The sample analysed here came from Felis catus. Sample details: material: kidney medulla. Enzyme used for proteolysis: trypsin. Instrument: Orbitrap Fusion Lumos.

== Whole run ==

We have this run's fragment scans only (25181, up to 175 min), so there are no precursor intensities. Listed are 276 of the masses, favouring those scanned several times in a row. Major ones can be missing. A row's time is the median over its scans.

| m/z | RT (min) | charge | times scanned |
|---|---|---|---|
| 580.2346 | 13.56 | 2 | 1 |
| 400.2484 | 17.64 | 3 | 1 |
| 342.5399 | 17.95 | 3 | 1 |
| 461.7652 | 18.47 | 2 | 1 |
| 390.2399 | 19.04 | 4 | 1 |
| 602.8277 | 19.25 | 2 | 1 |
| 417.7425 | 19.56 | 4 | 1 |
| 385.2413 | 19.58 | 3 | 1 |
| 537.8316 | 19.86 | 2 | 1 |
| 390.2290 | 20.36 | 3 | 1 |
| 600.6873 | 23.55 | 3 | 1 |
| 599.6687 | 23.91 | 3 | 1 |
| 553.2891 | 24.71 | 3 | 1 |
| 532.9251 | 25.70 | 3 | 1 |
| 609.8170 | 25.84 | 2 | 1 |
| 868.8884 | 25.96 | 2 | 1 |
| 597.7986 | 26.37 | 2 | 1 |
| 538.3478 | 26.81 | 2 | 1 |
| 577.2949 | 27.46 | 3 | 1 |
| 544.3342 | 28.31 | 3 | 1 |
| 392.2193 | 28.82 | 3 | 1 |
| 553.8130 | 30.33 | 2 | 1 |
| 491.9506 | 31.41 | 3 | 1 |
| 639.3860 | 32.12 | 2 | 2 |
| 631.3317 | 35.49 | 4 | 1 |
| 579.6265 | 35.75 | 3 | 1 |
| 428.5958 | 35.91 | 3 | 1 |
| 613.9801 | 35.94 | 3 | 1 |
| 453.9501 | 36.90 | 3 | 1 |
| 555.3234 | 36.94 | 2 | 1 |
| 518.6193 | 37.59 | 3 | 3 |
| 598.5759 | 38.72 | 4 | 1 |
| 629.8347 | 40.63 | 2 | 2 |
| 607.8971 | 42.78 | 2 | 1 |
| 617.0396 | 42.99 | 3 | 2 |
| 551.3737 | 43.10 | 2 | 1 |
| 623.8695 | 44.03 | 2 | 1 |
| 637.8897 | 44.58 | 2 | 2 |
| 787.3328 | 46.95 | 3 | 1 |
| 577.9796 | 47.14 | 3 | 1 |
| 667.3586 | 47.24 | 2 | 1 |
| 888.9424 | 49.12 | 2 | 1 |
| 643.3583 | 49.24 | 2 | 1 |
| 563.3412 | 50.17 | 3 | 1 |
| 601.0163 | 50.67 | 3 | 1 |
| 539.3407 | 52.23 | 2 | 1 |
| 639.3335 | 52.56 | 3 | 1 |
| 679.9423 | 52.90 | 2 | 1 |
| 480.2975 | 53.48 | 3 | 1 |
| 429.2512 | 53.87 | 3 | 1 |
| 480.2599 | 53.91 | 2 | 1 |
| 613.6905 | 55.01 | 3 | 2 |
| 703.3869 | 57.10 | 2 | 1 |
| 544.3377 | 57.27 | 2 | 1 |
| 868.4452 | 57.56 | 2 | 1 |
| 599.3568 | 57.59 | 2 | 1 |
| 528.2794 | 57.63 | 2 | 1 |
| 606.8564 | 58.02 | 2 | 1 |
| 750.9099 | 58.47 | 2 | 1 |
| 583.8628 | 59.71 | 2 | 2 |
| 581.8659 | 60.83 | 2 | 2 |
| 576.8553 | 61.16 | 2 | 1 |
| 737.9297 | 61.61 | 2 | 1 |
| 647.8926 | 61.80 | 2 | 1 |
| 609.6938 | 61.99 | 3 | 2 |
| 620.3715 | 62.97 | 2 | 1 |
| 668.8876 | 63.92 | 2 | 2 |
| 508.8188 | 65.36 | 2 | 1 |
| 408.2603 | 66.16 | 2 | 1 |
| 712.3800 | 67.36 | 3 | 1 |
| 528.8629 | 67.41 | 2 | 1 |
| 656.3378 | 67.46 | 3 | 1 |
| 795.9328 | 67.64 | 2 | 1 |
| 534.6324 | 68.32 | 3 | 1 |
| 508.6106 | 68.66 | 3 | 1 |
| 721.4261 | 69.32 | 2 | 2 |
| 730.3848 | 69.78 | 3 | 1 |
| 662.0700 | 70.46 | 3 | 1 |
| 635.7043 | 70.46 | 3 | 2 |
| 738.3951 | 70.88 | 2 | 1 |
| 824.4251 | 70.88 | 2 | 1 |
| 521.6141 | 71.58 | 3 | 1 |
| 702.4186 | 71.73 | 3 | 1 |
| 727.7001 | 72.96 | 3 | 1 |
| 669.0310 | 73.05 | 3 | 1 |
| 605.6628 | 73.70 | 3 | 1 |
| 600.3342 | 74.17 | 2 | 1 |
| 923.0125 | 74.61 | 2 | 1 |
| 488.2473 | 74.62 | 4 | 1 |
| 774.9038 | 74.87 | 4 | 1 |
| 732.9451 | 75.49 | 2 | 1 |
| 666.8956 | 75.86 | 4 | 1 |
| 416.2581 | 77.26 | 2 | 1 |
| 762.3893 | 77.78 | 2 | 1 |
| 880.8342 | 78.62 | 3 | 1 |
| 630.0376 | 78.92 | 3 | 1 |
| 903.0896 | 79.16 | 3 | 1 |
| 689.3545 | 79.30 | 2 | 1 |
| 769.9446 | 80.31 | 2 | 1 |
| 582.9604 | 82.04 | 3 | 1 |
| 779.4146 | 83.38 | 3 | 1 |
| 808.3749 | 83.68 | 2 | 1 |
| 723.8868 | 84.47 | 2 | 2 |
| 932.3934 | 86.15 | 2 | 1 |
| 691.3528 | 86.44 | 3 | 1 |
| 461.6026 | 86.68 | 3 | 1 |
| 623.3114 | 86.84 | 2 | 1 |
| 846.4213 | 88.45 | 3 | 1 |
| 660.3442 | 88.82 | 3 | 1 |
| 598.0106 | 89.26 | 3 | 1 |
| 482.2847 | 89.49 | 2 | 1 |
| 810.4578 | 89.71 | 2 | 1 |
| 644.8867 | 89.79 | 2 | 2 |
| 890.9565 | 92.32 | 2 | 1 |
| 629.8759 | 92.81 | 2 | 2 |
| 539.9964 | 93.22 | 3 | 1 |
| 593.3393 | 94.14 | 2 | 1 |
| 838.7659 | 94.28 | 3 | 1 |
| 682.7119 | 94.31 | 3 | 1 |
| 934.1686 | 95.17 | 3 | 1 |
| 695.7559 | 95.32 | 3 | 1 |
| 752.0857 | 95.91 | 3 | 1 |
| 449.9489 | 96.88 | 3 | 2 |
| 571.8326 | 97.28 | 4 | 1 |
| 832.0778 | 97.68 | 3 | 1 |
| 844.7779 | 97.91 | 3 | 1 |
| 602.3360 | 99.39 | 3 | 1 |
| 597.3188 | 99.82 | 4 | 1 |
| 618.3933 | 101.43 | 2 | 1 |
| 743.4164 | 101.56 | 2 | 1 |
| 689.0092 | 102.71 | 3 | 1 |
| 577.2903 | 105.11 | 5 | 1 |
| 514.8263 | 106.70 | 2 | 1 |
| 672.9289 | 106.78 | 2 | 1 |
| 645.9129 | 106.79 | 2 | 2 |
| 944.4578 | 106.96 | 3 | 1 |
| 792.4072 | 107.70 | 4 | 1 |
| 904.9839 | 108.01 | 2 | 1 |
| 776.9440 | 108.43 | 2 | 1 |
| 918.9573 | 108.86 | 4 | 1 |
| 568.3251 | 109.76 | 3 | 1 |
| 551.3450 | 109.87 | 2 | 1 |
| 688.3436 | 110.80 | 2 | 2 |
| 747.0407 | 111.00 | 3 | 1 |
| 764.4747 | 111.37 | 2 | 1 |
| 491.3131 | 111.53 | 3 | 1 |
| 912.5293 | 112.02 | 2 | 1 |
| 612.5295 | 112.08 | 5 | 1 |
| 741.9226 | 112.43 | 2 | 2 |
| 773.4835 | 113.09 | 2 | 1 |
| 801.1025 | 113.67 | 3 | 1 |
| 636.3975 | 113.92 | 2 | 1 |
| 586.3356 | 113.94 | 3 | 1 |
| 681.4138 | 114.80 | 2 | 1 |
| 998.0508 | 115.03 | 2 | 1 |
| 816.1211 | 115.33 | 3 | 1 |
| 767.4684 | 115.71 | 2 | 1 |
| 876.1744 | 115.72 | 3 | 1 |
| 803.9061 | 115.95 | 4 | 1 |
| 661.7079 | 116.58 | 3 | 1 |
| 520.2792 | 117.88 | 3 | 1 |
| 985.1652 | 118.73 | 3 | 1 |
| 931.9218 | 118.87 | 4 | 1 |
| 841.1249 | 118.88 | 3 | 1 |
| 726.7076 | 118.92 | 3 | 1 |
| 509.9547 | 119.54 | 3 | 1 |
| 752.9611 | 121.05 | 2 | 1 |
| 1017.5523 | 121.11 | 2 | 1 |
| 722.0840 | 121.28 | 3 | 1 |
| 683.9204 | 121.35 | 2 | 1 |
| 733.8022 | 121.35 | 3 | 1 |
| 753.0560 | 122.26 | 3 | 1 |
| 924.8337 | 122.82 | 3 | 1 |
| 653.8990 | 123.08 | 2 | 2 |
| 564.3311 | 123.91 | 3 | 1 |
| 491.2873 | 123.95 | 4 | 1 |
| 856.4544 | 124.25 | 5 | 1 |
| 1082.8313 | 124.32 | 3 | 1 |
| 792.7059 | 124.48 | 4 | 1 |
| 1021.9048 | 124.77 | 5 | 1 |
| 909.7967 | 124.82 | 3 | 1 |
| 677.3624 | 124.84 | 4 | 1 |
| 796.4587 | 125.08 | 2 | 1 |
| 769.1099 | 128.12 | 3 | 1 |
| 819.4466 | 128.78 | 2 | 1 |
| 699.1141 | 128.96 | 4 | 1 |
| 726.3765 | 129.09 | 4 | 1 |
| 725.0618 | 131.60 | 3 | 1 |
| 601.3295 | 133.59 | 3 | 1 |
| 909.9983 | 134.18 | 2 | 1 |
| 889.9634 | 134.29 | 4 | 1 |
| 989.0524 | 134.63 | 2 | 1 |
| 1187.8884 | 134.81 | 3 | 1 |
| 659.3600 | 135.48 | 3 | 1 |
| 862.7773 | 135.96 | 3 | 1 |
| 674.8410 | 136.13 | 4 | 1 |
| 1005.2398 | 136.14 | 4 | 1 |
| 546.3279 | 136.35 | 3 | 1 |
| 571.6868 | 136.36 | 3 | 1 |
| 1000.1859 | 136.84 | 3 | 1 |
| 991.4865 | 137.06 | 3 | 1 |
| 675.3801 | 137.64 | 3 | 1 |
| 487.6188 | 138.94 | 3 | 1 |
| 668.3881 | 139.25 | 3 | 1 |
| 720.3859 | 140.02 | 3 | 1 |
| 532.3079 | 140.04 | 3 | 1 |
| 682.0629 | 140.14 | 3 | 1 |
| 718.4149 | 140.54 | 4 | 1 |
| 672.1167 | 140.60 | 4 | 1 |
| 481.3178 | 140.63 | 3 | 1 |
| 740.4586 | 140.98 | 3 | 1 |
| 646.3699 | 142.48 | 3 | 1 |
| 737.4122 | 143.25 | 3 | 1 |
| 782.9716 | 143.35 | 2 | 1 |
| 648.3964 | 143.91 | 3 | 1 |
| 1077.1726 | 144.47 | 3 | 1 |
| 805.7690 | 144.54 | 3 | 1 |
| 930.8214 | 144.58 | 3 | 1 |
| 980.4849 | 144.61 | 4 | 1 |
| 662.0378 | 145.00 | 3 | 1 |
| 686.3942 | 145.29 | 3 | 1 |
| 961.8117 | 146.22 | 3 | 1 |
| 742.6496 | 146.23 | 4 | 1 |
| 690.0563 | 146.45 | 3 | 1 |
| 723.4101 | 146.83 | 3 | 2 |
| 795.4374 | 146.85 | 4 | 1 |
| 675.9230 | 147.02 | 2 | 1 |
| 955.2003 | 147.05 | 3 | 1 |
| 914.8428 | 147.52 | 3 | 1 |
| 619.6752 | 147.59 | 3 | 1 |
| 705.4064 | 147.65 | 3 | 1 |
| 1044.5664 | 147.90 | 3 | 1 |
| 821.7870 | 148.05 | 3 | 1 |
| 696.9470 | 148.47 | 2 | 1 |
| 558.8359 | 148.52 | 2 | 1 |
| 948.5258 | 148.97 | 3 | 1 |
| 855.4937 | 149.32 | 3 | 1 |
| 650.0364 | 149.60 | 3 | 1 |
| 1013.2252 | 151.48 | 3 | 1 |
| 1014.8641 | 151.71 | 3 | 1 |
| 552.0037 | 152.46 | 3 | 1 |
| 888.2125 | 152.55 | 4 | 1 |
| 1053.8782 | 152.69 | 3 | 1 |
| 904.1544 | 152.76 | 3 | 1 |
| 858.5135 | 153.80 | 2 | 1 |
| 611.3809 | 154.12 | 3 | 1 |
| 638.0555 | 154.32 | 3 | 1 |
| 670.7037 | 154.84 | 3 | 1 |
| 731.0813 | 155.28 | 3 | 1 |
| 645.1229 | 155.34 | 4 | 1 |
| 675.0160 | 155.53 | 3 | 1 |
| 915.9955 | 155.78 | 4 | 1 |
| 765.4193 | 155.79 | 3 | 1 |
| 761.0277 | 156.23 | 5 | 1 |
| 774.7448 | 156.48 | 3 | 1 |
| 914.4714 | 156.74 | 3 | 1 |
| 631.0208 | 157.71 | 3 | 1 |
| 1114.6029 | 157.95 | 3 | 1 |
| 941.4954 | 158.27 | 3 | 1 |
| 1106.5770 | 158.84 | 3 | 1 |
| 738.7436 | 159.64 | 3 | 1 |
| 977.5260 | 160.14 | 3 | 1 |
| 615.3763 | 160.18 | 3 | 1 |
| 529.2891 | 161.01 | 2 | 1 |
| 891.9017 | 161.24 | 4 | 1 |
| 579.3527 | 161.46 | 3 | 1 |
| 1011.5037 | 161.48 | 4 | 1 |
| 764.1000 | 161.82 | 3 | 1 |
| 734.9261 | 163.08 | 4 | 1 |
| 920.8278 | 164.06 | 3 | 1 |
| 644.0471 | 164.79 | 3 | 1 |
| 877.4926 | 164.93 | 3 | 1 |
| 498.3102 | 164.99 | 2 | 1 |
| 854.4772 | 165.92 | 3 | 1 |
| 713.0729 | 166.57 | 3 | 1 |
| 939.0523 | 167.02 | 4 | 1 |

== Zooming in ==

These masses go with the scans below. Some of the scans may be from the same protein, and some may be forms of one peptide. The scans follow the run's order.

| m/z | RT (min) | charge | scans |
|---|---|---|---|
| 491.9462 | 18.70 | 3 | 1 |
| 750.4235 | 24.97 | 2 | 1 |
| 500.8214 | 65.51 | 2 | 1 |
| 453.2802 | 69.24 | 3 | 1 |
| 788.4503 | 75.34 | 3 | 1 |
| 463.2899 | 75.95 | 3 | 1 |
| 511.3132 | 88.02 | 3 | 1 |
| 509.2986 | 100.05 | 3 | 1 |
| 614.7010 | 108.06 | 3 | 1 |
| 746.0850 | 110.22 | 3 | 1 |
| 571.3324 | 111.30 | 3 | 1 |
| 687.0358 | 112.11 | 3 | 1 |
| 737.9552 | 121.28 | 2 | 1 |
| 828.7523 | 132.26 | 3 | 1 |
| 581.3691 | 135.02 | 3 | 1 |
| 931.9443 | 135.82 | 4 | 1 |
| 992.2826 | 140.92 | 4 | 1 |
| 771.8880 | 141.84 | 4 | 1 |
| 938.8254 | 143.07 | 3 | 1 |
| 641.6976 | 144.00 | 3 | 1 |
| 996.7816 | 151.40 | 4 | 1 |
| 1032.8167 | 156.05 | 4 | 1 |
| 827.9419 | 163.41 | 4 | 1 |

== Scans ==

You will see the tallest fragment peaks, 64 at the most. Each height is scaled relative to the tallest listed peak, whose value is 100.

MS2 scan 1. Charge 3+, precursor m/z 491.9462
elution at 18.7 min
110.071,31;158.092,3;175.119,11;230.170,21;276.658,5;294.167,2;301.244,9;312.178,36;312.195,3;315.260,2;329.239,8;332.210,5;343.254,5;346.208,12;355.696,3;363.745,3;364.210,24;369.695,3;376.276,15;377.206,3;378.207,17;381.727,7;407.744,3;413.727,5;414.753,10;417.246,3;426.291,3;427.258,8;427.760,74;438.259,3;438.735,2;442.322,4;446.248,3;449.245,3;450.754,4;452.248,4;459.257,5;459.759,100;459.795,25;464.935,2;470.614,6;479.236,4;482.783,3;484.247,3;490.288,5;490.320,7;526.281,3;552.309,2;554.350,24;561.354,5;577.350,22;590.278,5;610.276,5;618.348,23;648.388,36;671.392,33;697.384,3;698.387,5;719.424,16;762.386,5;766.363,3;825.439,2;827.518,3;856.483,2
Top hit: (+229.16)-M(+15.99)LQHAASNK(+229.16) (99%)
From: IQ motif containing GTPase activating protein 1 (IQGAP1, A0ABI7Y4J9)
Annotation:
  648.388 y4
  110.071 imm(H)
  554.350 b3-CH4SO
  618.348 b3
  577.350 y3
  230.170 intact tag
  378.207 b4++
  719.424 y5
  376.276 y1
  490.320 y2
  470.614 precursor-CH4SO+++
  490.288 b2
  413.727 b5++
  426.291 b2-CH4SO
  377.206 b1
  369.695 b4-NH3++
  484.247 b7-NH3++
  449.245 b6++
  856.483 y6

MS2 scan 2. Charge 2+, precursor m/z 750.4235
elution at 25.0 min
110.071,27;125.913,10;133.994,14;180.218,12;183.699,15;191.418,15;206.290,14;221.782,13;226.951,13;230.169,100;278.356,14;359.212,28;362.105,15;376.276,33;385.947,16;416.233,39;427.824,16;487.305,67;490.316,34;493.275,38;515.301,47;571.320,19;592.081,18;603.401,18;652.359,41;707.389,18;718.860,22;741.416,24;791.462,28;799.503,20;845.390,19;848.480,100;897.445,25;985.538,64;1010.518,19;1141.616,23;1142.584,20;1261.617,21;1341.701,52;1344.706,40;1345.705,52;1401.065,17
Top hit: (+229.16)-EGVHGGMINK(+229.16) (99%)
From: Profilin (PFN1, A0ABI7ZTY4)
Annotation:
  230.169 intact tag
  848.480 y6
  487.305 a3
  985.538 y7
  515.301 b3
  652.359 b4
  416.233 b2
  493.275 y7++
  490.316 y2
  376.276 y1
  359.212 b1
  791.462 y5
  110.071 imm(H)
  897.445 b7
  741.416 precursor-H2O++
  1010.518 b8
  571.320 y9++
  603.401 y3

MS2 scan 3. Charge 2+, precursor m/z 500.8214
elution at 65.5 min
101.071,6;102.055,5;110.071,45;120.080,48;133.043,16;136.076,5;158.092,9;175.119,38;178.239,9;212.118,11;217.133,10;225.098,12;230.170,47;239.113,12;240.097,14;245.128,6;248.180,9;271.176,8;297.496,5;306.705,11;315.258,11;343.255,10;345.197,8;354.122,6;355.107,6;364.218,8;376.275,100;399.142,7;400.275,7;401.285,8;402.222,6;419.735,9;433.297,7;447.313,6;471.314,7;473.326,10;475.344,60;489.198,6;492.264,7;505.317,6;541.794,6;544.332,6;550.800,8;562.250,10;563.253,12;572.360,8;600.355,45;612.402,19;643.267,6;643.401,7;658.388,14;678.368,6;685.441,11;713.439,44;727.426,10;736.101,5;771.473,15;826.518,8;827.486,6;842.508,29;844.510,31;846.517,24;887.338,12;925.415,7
Top hit: (+229.16)-LGAELIR (60%)
From: SH3 domain-containing protein (EPS8L1, A0ABI8ARU6), if the peptide is right
Annotation:
  230.170 intact tag
  600.355 b4
  713.439 b5
  175.119 y1
  658.388 y6
  315.258 a1
  685.441 a5
  343.255 b1
  158.092 y1-NH3
  826.518 b6
  572.360 a4
  271.176 y2-NH3
  401.285 y3
  471.314 b3
  400.275 b2
  102.055 imm(E)

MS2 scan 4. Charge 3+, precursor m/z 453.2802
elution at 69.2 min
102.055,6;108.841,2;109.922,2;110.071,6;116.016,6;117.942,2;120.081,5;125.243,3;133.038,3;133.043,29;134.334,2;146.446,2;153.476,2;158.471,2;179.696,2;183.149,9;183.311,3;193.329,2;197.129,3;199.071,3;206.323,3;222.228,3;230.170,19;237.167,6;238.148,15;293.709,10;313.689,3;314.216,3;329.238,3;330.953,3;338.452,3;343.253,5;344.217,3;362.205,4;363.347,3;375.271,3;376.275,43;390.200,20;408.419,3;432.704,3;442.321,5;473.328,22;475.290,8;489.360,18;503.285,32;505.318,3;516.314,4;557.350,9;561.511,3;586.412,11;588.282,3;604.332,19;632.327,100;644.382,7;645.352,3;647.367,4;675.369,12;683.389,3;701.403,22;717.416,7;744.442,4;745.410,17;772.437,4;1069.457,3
Top hit: (+229.16)-LC(+57.02)TAPLPK(+229.16) (99%)
From: Complement factor properdin (CFP, A0ABI7W0Q3)
Annotation:
  376.275 y1
  503.285 b2
  133.043 imm(C(cam))
  473.328 y2
  230.170 intact tag
  604.332 b3
  675.369 b4
  586.412 y3
  293.709 y3++
  475.290 a2
  237.167 y2++
  343.253 b1

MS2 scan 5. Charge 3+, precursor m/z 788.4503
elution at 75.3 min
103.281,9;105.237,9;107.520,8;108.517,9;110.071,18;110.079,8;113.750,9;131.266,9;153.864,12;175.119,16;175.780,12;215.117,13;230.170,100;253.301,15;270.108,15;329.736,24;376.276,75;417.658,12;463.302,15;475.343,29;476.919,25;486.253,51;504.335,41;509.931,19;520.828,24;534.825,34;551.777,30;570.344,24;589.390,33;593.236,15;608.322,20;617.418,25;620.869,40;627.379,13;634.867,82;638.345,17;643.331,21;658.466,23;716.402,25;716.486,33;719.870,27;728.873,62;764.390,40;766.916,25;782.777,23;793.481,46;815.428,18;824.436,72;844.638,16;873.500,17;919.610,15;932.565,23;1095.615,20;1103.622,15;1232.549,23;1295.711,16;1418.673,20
Top hit: (+229.16)-AK(+229.16)PPSEAEYTDVLQK(+229.16) (99%)
From: SH3 domain-containing protein (EPS8L1, A0ABI8ARU6)
Annotation:
  230.170 intact tag
  634.867 b8++
  376.276 y1
  824.436 b11++
  504.335 y2
  534.825 b6++
  716.486 y4
  617.418 y3
  716.402 b9++
  766.916 b10++
  570.344 b7++
  329.736 b2++
  782.777 precursor-NH3+++
  658.466 b2
  932.565 y6
  1095.615 y7
  815.428 b11-H2O++
  1295.711 y9

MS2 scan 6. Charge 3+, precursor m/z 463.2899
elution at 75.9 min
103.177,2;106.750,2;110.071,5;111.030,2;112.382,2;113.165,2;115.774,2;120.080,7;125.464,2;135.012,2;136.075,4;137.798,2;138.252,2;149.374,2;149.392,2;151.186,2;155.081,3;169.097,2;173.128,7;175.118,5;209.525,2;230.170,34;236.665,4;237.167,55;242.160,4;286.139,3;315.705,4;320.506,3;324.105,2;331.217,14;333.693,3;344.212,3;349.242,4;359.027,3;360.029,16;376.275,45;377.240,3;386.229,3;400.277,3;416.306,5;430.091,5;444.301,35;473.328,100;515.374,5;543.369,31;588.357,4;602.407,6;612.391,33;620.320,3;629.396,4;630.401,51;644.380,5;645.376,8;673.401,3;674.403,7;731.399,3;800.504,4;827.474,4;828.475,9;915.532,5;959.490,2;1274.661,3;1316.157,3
Top hit: (+229.16)-TIVSIGDPK(+229.16) (99%)
From: non-specific serine/threonine protein kinase (PAK2, A0ABI7XA10)
Annotation:
  473.328 y2
  237.167 y2++
  630.401 b4
  376.275 y1
  444.301 b2
  230.170 intact tag
  612.391 b4-H2O
  543.369 b3
  331.217 b1
  645.376 y4
  602.407 a4
  915.532 b7
  416.306 a2
  515.374 a3
  800.504 b6
  588.357 y3
  827.474 y6-H2O
  286.139 int IGD

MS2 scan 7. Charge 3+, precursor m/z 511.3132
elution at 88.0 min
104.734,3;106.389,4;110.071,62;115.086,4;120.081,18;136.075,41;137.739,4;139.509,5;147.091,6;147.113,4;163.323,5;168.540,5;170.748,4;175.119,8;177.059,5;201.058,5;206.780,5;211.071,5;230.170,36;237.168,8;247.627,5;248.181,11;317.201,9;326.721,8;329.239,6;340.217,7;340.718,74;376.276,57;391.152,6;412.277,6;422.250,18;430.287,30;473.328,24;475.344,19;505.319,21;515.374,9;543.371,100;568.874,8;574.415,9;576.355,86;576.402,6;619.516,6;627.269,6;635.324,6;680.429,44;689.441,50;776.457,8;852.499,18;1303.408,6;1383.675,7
Top hit: (+229.16)-SILHYIAEK(+229.16) (99%)
From: glutathione transferase (GSTA4, A0ABI7YEF1)
Annotation:
  543.371 b3
  576.355 y3
  340.718 b4++
  110.071 imm(H)
  376.276 y1
  689.441 y4
  680.429 b4
  136.075 imm(Y)
  230.170 intact tag
  430.287 b2
  505.319 y2
  422.250 b5++
  852.499 y5
  515.374 a3
  317.201 b1
  412.277 b2-H2O

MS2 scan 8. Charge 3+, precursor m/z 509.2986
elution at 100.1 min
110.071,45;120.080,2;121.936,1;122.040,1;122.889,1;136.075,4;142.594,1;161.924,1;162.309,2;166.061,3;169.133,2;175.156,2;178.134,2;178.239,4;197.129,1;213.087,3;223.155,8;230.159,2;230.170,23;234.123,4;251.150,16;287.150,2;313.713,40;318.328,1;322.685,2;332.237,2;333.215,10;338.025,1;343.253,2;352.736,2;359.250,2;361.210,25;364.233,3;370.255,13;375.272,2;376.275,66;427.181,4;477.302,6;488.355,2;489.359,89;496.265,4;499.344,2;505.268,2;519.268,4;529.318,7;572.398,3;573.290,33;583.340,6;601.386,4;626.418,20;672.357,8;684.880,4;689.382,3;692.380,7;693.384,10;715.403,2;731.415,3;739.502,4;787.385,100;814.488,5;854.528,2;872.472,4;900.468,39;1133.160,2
Top hit: (+229.16)-MPDVDLHLK(+229.16) (99%)
From: PDZ domain-containing protein (AHNAK, A0ABI8ARC1)
Annotation:
  787.385 b5
  489.359 y2
  376.275 y1
  110.071 imm(H)
  313.713 y3++
  900.468 b6
  573.290 b3
  361.210 b1
  230.170 intact tag
  626.418 y3
  251.150 int LH
  370.255 y4++
  333.215 a1
  672.357 b4
  223.155 int LH-CO
  477.302 y6++
  583.340 y8++
  872.472 a6
  519.268 b7++
  427.181 int PDVD
  739.502 y4
  213.087 int PD
  364.233 int LHL
  359.250 y1-NH3
  854.528 y5

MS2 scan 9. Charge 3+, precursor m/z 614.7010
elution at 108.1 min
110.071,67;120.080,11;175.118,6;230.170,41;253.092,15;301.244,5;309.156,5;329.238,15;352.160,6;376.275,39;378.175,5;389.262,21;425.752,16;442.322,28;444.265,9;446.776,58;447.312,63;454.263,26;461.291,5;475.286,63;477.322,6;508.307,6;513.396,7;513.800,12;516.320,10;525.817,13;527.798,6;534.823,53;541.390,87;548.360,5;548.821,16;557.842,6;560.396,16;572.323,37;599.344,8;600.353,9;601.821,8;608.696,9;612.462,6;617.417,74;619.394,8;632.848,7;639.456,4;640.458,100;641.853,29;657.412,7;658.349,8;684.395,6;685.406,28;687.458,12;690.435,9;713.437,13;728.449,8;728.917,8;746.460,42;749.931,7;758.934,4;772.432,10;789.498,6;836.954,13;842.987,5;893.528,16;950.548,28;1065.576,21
Top hit: (+229.16)-VLVVHDGFEGLAK(+229.16) (99%)
From: ATP-dependent 6-phosphofructokinase (PFKM, A0ABI8AH60)
Annotation:
  640.458 b4
  541.390 b3
  617.417 y4
  110.071 imm(H)
  475.286 b7++
  447.312 y2
  446.776 b6++
  746.460 y5
  230.170 intact tag
  376.275 y1
  641.853 b10++
  950.548 y7
  442.322 b2
  1065.576 y8
  389.262 b5++
  560.396 y3
  893.528 y6
  548.821 b8++
  253.092 int HD
  329.238 b1
  120.080 imm(F)
  608.696 precursor-H2O+++
  601.821 y9++
  728.449 y5-H2O
  513.396 a3
  632.848 b10-H2O++
  352.160 int VHD
  612.462 a4
  301.244 a1

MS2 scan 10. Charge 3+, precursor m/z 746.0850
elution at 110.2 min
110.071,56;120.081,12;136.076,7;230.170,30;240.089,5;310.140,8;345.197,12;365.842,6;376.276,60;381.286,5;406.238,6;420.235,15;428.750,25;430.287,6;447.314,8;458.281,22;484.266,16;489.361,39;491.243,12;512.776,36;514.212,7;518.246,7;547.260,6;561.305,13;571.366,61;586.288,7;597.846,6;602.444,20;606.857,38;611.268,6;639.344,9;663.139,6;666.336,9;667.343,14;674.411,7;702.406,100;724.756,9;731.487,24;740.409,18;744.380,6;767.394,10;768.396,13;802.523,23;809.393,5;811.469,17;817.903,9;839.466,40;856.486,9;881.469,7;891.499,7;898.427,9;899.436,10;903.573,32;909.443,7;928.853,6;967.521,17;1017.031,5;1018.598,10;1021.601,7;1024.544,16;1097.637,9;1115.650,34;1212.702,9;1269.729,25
Top hit: (+229.16)-DLLMHQGPPDTAEIIK(+229.16) (99%)
From: Alpha-ketoglutarate dehydrogenase subunit 4 (KGD4, A0ABI7XYJ1)
Annotation:
  702.406 b4
  571.366 b3
  376.276 y1
  110.071 imm(H)
  839.466 b5
  489.361 y2
  606.857 y9++
  512.776 b7++
  1115.650 y8
  903.573 y6
  230.170 intact tag
  1269.729 y10
  731.487 y4
  802.523 y5
  458.281 b2
  602.444 y3
  740.409 precursor-NH3+++
  811.469 a5
  967.521 b6
  484.266 b6++
  1024.544 b7
  420.235 b5++
  667.343 b10++
  561.305 b8++
  345.197 b1
  1018.598 y7
  1212.702 y9
  817.903 b13++
  1097.637 y8-H2O
  310.140 int PPD
  881.469 y14-NH3++
  674.411 a4
  514.212 int PDTAE
  430.287 a2
  744.380 b12-H2O++
  611.268 int PPDTAE
  597.846 y9-H2O++
  809.393 b13-NH3++

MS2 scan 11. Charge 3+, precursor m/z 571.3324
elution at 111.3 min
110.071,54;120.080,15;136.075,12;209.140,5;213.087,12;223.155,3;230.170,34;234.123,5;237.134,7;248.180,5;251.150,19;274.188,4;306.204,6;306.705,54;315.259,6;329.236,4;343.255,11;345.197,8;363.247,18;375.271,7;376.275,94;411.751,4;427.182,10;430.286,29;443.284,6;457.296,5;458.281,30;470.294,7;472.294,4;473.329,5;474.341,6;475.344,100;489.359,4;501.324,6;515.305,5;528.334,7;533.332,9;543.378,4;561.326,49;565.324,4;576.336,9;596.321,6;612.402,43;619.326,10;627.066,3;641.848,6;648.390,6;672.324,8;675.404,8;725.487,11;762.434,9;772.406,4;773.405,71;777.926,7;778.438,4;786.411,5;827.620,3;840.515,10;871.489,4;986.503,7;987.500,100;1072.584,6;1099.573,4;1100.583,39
Top hit: (+229.16)-ISMPDVDLHVK(+229.16) (99%)
From: PDZ domain-containing protein (AHNAK, A0ABI8ARC1)
Annotation:
  475.344 y2
  987.500 b7
  376.275 y1
  773.405 b5
  306.705 y3++
  110.071 imm(H)
  561.326 b3
  612.402 y3
  1100.583 b8
  230.170 intact tag
  430.286 b2
  251.150 int LH
  363.247 y4++
  213.087 int PD
  343.255 b1
  725.487 y4
  840.515 y5
  427.182 int PDVD
  619.326 b9++
  576.336 y8++
  533.332 a3
  470.294 y6++
  237.134 int HV
  641.848 y9++
  315.259 a1
  1072.584 a8
  209.140 int HV-CO
  411.751 y5-H2O++
  565.324 precursor-H2O+++
  223.155 int LH-CO

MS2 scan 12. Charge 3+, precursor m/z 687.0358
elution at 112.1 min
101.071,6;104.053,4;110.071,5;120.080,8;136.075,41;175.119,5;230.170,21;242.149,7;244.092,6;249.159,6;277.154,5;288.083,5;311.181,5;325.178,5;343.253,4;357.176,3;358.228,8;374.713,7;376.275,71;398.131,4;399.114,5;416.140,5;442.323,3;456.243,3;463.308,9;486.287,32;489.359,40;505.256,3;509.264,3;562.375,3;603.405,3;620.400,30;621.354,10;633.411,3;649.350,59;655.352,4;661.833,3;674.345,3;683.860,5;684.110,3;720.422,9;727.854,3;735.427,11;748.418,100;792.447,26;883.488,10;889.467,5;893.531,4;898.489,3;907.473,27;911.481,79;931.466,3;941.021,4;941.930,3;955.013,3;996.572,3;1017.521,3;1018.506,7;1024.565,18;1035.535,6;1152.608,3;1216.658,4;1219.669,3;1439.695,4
Top hit: (+229.16)-QQYVYLQDGDMIK(+229.16) (99%)
From: Endoribonuclease LACTB2 (LACTB2, A0ABI7W6Y1)
Annotation:
  748.418 b4
  911.481 b5
  376.275 y1
  649.350 b3
  136.075 imm(Y)
  489.359 y2
  486.287 b2
  620.400 y3
  907.473 y6
  792.447 y5
  230.170 intact tag
  1024.565 b6
  735.427 y4
  883.488 a5
  621.354 a3
  720.422 a4
  358.228 b1
  242.149 int LQ
  1018.506 y7-NH3
  1035.535 y7
  244.092 int QD
  101.071 imm(Q)
  249.159 int YL-CO
  416.140 int QDGD
  277.154 int YL
  288.083 int DGD
  889.467 y6-H2O
  1439.695 b10
  104.053 imm(M)
  996.572 a6
  509.264 y7-H2O++
  357.176 int LQD
  1017.521 y7-H2O

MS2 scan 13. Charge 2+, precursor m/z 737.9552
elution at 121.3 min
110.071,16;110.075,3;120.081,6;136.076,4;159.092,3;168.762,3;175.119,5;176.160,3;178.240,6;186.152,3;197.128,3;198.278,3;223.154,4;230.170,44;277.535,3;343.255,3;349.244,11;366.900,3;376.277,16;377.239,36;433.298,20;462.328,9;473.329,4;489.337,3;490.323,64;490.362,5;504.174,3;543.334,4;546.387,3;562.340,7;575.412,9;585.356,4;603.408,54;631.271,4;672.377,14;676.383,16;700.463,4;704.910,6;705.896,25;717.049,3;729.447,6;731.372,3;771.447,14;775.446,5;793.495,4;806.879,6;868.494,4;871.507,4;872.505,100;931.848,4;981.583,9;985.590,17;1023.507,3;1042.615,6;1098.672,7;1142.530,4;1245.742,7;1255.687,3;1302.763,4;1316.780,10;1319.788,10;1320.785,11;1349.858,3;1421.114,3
Top hit: (+229.16)-FLLPVNEGK(+229.16) (99%)
From: Ribosome maturation protein SBDS (SBDS, A0ABI7XM75)
Annotation:
  872.505 y6
  490.323 b2
  603.408 b3
  230.170 intact tag
  377.239 b1
  433.298 y2
  985.590 y7
  376.277 y1
  676.383 y4
  349.244 a1
  462.328 a2
  575.412 a3
  1098.672 y8
  562.340 y3
  120.081 imm(F)
  1042.615 b7
  729.447 precursor-NH3++
  775.446 y5
  700.463 b4
  197.128 int PV

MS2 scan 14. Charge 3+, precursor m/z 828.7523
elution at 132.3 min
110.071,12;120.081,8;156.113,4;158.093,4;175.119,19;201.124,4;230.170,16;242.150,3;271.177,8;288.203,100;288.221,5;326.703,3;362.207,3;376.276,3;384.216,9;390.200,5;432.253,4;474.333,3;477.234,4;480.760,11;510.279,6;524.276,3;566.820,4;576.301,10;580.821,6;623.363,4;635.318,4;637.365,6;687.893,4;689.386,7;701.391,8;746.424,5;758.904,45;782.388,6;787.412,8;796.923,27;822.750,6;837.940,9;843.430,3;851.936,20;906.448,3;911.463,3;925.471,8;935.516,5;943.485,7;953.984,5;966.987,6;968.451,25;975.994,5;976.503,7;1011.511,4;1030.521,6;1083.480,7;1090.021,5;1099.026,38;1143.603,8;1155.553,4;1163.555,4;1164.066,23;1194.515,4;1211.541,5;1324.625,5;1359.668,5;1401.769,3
Top hit: (+229.16)-C(+57.02)SVIRDSLLQDGEFTMDLR (99%)
From: Profilin (PFN1, A0ABI7ZTY4)
Annotation:
  288.203 y2
  758.904 b11++
  1099.026 b17++
  968.451 y8
  851.936 b13++
  175.119 y1
  230.170 intact tag
  480.760 b6++
  576.301 b3
  925.471 b14++
  701.391 b10++
  1143.603 b8-NH3
  271.177 y2-NH3
  120.081 imm(F)
  787.412 b12++
  943.485 b6-NH3
  976.503 b15++ iso1
  689.386 b4
  1083.480 y9
  782.388 y6
  966.987 b15-H2O++
  1030.521 b7-NH3
  637.365 b9++
  580.821 b8++
  822.750 precursor-H2O+++
  975.994 b15++
  1211.541 y10
  390.200 b1
  1090.021 b17-H2O++
  1324.625 y11
  158.093 y1-NH3
  635.318 y5
  201.124 int SL
  1194.515 y10-NH3
  477.234 b2
  843.430 b13-NH3++
  1401.769 b10
  242.150 int LQ
  362.207 a1
  524.276 b7++

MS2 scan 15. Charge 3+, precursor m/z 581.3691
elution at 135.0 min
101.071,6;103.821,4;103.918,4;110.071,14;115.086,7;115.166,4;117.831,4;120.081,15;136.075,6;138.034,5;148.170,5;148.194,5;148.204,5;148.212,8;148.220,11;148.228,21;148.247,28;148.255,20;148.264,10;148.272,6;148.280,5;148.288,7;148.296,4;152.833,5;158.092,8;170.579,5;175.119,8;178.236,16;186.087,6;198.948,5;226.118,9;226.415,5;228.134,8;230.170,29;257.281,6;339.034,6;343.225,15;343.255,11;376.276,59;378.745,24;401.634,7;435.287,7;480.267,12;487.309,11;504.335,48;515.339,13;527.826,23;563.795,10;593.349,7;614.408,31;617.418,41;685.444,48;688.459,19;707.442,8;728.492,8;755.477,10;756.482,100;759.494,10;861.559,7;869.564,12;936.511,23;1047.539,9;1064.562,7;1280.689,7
Top hit: (+229.16)-LTAVAAINAAIQK(+229.16) (99%)
From: IQ motif containing GTPase activating protein 1 (IQGAP1, A0ABI7Y4J9)
Annotation:
  756.482 b6
  376.276 y1
  504.335 y2
  685.444 b5
  617.418 y3
  614.408 b4
  230.170 intact tag
  688.459 y4
  515.339 b3
  869.564 b7
  343.255 b1
  487.309 y2-NH3
  759.494 y5
  158.092 int NA-CO
  728.492 a6
  228.134 int IN
  101.071 imm(Q)
  186.087 int NA

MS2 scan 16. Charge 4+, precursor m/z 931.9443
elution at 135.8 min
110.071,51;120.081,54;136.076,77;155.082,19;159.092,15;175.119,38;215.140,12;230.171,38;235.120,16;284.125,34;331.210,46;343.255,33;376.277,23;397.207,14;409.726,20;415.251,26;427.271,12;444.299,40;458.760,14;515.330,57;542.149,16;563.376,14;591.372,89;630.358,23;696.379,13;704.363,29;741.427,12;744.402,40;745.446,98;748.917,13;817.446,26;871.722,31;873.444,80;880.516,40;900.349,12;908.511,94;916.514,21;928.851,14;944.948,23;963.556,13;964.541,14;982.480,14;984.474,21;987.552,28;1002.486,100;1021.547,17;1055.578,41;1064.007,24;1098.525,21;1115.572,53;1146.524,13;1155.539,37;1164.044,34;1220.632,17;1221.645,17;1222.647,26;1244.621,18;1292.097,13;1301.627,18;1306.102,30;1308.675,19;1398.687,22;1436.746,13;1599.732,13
Top hit: (+229.16)-ITFPGYFTNTC(+57.02)C(+57.02)SHPLSNPGELEENDAIGVR (99%)
From: isopentenyl-diphosphate Delta-isomerase (IDI1, A0ABI7YN79)
Annotation:
  1002.486 y9
  745.446 b5
  908.511 b6
  591.372 b3
  873.444 y8
  136.076 imm(Y)
  515.330 y5
  120.081 imm(F)
  1115.572 y10
  110.071 imm(H)
  331.210 y3
  1055.578 b7
  880.516 a6
  444.299 b2
  744.402 y7
  230.171 intact tag
  175.119 y1
  1155.539 b18-NH3++
  1164.044 b18++
  284.125 int PGE
  343.255 b1
  630.358 y6
  1398.687 y13
  984.474 y9-H2O
  155.082 int PG
  1244.621 y11
  1301.627 y12
  235.120 int HP
  563.376 a3
  397.207 int PGEL
  427.271 y4-NH3

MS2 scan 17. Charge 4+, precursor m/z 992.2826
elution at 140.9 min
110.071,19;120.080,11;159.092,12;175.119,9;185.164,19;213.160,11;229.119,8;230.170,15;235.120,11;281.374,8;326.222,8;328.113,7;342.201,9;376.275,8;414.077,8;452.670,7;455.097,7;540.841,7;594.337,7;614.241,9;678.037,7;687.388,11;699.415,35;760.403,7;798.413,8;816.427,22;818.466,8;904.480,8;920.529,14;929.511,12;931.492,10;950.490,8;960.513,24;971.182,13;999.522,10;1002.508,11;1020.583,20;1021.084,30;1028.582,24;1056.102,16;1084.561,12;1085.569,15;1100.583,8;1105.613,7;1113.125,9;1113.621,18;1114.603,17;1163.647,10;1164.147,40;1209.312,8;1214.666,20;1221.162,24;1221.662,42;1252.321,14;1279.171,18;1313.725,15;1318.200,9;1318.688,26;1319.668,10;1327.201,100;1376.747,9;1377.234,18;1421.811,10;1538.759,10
Top hit: LVEVDK(+229.16)DWVPDDTNASLYVRPVIIGNEPSLGVAR (90%)
From: Branched-chain-amino-acid aminotransferase (BCAT2, A0ABI8AA92)
Annotation:
  1327.201 y25++
  1221.662 y23++ iso1
  699.415 y7
  1021.084 y19++ iso1
  1318.688 y25-NH3++
  1221.162 y23++
  1028.582 b7
  1214.666 b8
  1020.583 y19++
  185.164 a2
  1113.621 y21++ iso1
  1056.102 y20++
  1313.725 b9
  230.170 intact tag
  920.529 y17++
  159.092 imm(W)
  687.388 int VDK(+229.16)D
  213.160 b2
  1421.811 y14
  1163.647 y22++
  999.522 y10
  614.241 int PDDTNA
  1113.125 y21++
  342.201 b3
  1376.747 y26++
  1318.200 y25-H2O++
  175.119 y1
  229.119 int VE
  328.113 int PDD

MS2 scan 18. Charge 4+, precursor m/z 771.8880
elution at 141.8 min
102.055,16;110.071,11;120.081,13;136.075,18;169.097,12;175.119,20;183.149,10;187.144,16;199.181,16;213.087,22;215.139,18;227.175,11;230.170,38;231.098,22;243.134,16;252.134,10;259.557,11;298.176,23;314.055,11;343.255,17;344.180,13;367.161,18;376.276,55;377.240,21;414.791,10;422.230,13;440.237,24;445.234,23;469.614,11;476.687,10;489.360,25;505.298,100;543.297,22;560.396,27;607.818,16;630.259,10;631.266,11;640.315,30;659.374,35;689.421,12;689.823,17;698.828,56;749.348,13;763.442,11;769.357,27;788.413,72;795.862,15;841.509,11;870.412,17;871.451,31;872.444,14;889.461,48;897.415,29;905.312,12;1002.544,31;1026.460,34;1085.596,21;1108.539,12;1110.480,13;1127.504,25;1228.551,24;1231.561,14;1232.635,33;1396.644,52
Top hit: (+229.16)-FQPGETLTEILETPATTEQEAEHQR (99%)
From: IQ motif containing GTPase activating protein 1 (IQGAP1, A0ABI7Y4J9)
Annotation:
  505.298 b2
  788.413 b5
  698.828 y12++
  1396.644 y12
  889.461 b6
  230.170 intact tag
  659.374 b4
  1026.460 y8
  1232.635 b9
  871.451 b6-H2O
  1002.544 b7
  640.315 y5
  897.415 y7
  769.357 y6
  1127.504 y9
  1228.551 y10
  440.237 y3
  231.098 int ET
  213.087 int ET-H2O
  377.240 b1
  175.119 y1
  215.139 int TL
  870.412 y15++
  689.823 y12-H2O++
  199.181 int IL-CO
  102.055 imm(E)
  187.144 int TL-CO
  243.134 int EI
  120.081 imm(F)
  344.180 int ETL
  749.348 y13++
  1110.480 y9-NH3
  169.097 int PA
  227.175 int IL
  110.071 imm(H)

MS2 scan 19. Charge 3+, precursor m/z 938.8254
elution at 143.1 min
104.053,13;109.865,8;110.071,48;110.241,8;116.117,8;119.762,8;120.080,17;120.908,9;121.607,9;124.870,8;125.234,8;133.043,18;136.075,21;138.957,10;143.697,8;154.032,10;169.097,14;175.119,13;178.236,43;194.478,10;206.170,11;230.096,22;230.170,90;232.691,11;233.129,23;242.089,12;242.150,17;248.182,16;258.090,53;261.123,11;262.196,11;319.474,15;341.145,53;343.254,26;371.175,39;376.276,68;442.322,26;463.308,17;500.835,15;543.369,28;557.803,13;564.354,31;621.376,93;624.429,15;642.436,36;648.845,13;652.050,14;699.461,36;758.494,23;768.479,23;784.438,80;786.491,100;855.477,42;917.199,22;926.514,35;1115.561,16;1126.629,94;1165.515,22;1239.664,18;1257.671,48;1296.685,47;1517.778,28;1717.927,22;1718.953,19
Top hit: no reliable match

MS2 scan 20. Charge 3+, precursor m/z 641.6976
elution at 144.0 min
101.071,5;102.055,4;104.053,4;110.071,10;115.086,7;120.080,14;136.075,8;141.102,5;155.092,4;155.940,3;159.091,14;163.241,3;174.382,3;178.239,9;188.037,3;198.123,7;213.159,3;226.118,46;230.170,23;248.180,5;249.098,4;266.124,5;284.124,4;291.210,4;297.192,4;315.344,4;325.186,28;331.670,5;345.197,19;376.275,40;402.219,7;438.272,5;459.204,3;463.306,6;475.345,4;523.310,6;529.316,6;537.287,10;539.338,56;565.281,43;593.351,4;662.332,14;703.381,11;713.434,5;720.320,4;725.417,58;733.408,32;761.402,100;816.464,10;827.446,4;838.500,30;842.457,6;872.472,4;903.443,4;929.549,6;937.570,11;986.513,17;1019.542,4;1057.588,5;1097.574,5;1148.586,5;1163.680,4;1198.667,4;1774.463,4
Top hit: (+229.16)-N(+0.98)GYPVPQVIWYK(+229.16) (99%)
From: Melanoma cell adhesion molecule (MCAM, A0ABI7YRR8)
Annotation:
  761.402 b5
  725.417 y3
  539.338 y2
  226.118 int PQ
  565.281 b3
  376.275 y1
  733.408 a5
  838.500 y4
  325.186 int VPQ
  230.170 intact tag
  345.197 b1
  986.513 b7
  159.091 imm(W)
  662.332 b4
  937.570 y5
  537.287 a3
  136.075 imm(Y)
  402.219 b2
  198.123 int PQ-CO
  438.272 int PQVI
  101.071 imm(Q)
  1198.667 b9
  213.159 int VI

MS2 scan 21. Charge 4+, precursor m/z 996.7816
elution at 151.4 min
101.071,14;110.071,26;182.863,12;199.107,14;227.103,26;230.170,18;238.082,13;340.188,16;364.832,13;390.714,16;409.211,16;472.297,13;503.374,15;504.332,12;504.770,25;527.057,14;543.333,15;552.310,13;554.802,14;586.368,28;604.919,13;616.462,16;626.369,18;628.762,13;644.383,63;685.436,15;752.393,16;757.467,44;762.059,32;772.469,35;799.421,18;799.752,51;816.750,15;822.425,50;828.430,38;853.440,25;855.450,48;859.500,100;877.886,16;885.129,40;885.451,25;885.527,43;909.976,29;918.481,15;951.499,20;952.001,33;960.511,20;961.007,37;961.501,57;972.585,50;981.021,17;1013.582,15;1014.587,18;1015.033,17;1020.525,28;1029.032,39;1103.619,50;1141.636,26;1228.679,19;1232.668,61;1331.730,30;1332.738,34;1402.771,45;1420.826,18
Top hit: (+229.16)-ELATLQQQSPEHNLTHPELSVAVEMLSSVALINR (99%)
From: IQ motif containing GTPase activating protein 1 (IQGAP1, A0ABI7Y4J9)
Annotation:
  859.500 y8
  644.383 b4
  1232.668 y11
  961.501 b15++ iso2
  799.752 b19+++ iso1
  972.585 y9
  1103.619 y10
  1402.771 y13
  757.467 b5
  885.527 b6
  885.129 b22+++
  1029.032 b16++
  828.430 b20+++
  961.007 b15++ iso1
  772.469 y7
  1332.738 y12 iso1
  952.001 b15-NH3++
  1331.730 y12
  909.976 b14++
  586.368 y5
  1020.525 b16-NH3++
  110.071 imm(H)
  1141.636 b8
  227.103 int PE
  853.440 b13++
  960.511 b15++
  951.499 b15-H2O++
  1228.679 b9
  799.421 b19+++
  1014.587 b7 iso1
  230.170 intact tag
  626.369 b4-H2O
  340.188 int PEL
  1013.582 b7
  543.333 b3
  685.436 y6
  101.071 imm(Q)
  199.107 int PE-CO
  552.310 y10++
  472.297 b2

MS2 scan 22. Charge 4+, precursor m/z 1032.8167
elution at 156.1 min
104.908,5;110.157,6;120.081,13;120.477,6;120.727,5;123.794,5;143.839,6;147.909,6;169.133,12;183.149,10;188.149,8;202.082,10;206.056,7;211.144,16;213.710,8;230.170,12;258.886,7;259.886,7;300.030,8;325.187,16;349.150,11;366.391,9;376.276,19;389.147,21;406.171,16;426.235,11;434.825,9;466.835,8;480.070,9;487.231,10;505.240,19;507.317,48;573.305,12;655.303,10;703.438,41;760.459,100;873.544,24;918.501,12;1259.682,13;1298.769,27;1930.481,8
Top hit: unidentified

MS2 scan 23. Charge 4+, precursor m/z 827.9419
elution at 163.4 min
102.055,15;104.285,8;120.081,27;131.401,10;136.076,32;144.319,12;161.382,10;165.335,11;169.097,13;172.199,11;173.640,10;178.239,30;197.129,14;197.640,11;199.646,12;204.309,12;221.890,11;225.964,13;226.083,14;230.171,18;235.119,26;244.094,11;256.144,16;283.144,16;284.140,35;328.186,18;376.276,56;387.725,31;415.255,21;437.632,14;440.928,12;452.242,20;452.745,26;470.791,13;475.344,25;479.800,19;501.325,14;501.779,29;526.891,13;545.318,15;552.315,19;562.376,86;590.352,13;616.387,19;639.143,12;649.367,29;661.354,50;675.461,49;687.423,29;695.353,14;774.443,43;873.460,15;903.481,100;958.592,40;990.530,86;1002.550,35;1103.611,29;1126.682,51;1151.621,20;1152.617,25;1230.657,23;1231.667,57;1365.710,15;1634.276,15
Top hit: (+229.16)-IVSSASTDLQDYTYYFVPAPWLSVK(+229.16) (99%)
From: AP-2 complex subunit alpha (AP2A1, A0ABI7ZEH1)
Annotation:
  562.376 y3
  990.530 b8
  1231.667 b10
  376.276 y1
  1126.682 y8
  675.461 y4
  958.592 y6
  284.140 int PW
  136.076 imm(Y)
  687.423 b5
  1103.611 b9
  120.081 imm(F)
  475.344 y2
  479.800 y6++
  616.387 b4
  230.171 intact tag
  256.144 int PW-CO
  197.129 int VP
  470.791 y6-H2O++
  169.097 int PA
  244.094 int QD

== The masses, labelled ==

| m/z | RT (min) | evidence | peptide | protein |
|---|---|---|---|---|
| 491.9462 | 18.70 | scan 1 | (+229.16)-M(+15.99)LQHAASNK(+229.16) | IQGAP1 |
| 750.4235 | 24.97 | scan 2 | (+229.16)-EGVHGGMINK(+229.16) | PFN1 |
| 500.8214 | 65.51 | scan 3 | (+229.16)-LGAELIR (uncertain) | EPS8L1, if the peptide is right |
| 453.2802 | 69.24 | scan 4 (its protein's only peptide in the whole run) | (+229.16)-LC(+57.02)TAPLPK(+229.16) | CFP (rests on one peptide) |
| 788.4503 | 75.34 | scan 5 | (+229.16)-AK(+229.16)PPSEAEYTDVLQK(+229.16) | EPS8L1 |
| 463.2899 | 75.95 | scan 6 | (+229.16)-TIVSIGDPK(+229.16) | PAK2 |
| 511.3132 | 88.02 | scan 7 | (+229.16)-SILHYIAEK(+229.16) | GSTA4 |
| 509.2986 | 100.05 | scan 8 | (+229.16)-MPDVDLHLK(+229.16) | AHNAK |
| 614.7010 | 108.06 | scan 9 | (+229.16)-VLVVHDGFEGLAK(+229.16) | PFKM |
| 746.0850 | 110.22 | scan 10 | (+229.16)-DLLMHQGPPDTAEIIK(+229.16) | KGD4 |
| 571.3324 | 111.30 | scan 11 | (+229.16)-ISMPDVDLHVK(+229.16) | AHNAK |
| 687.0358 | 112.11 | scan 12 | (+229.16)-QQYVYLQDGDMIK(+229.16) | LACTB2 |
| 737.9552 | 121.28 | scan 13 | (+229.16)-FLLPVNEGK(+229.16) | SBDS |
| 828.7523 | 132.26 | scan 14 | (+229.16)-C(+57.02)SVIRDSLLQDGEFTMDLR | PFN1 |
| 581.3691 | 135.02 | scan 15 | (+229.16)-LTAVAAINAAIQK(+229.16) | IQGAP1 |
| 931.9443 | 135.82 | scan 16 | (+229.16)-ITFPGYFTNTC(+57.02)C(+57.02)SHPLSNPGELEENDAIGVR | IDI1 |
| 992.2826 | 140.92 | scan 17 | LVEVDK(+229.16)DWVPDDTNASLYVRPVIIGNEPSLGVAR | BCAT2 |
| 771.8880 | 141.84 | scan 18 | (+229.16)-FQPGETLTEILETPATTEQEAEHQR | IQGAP1 |
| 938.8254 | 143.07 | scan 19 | no label | - |
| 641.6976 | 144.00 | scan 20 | (+229.16)-N(+0.98)GYPVPQVIWYK(+229.16) | MCAM |
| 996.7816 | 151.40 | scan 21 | (+229.16)-ELATLQQQSPEHNLTHPELSVAVEMLSSVALINR | IQGAP1 |
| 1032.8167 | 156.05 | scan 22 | no label | - |
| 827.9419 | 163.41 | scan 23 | (+229.16)-IVSSASTDLQDYTYYFVPAPWLSVK(+229.16) | AP2A1 |

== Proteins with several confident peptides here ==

- Scans 1, 15, 18 and 21: 4 peptides of IQ motif containing GTPase activating protein 1 (IQGAP1, A0ABI7Y4J9). These scans cover residues 389-401, 432-465, 1231-1239 and 1398-1422 of its 1657 residues.
- Scans 2 and 14: 2 peptides of Profilin (PFN1, A0ABI7ZTY4). These scans cover residues 112-130 and 158-167 of its 181 residues.
- Scans 8 and 11: 2 peptides of PDZ domain-containing protein (AHNAK, A0ABI8ARC1). These scans cover residues 695-705 and 818-826 of its 5751 residues.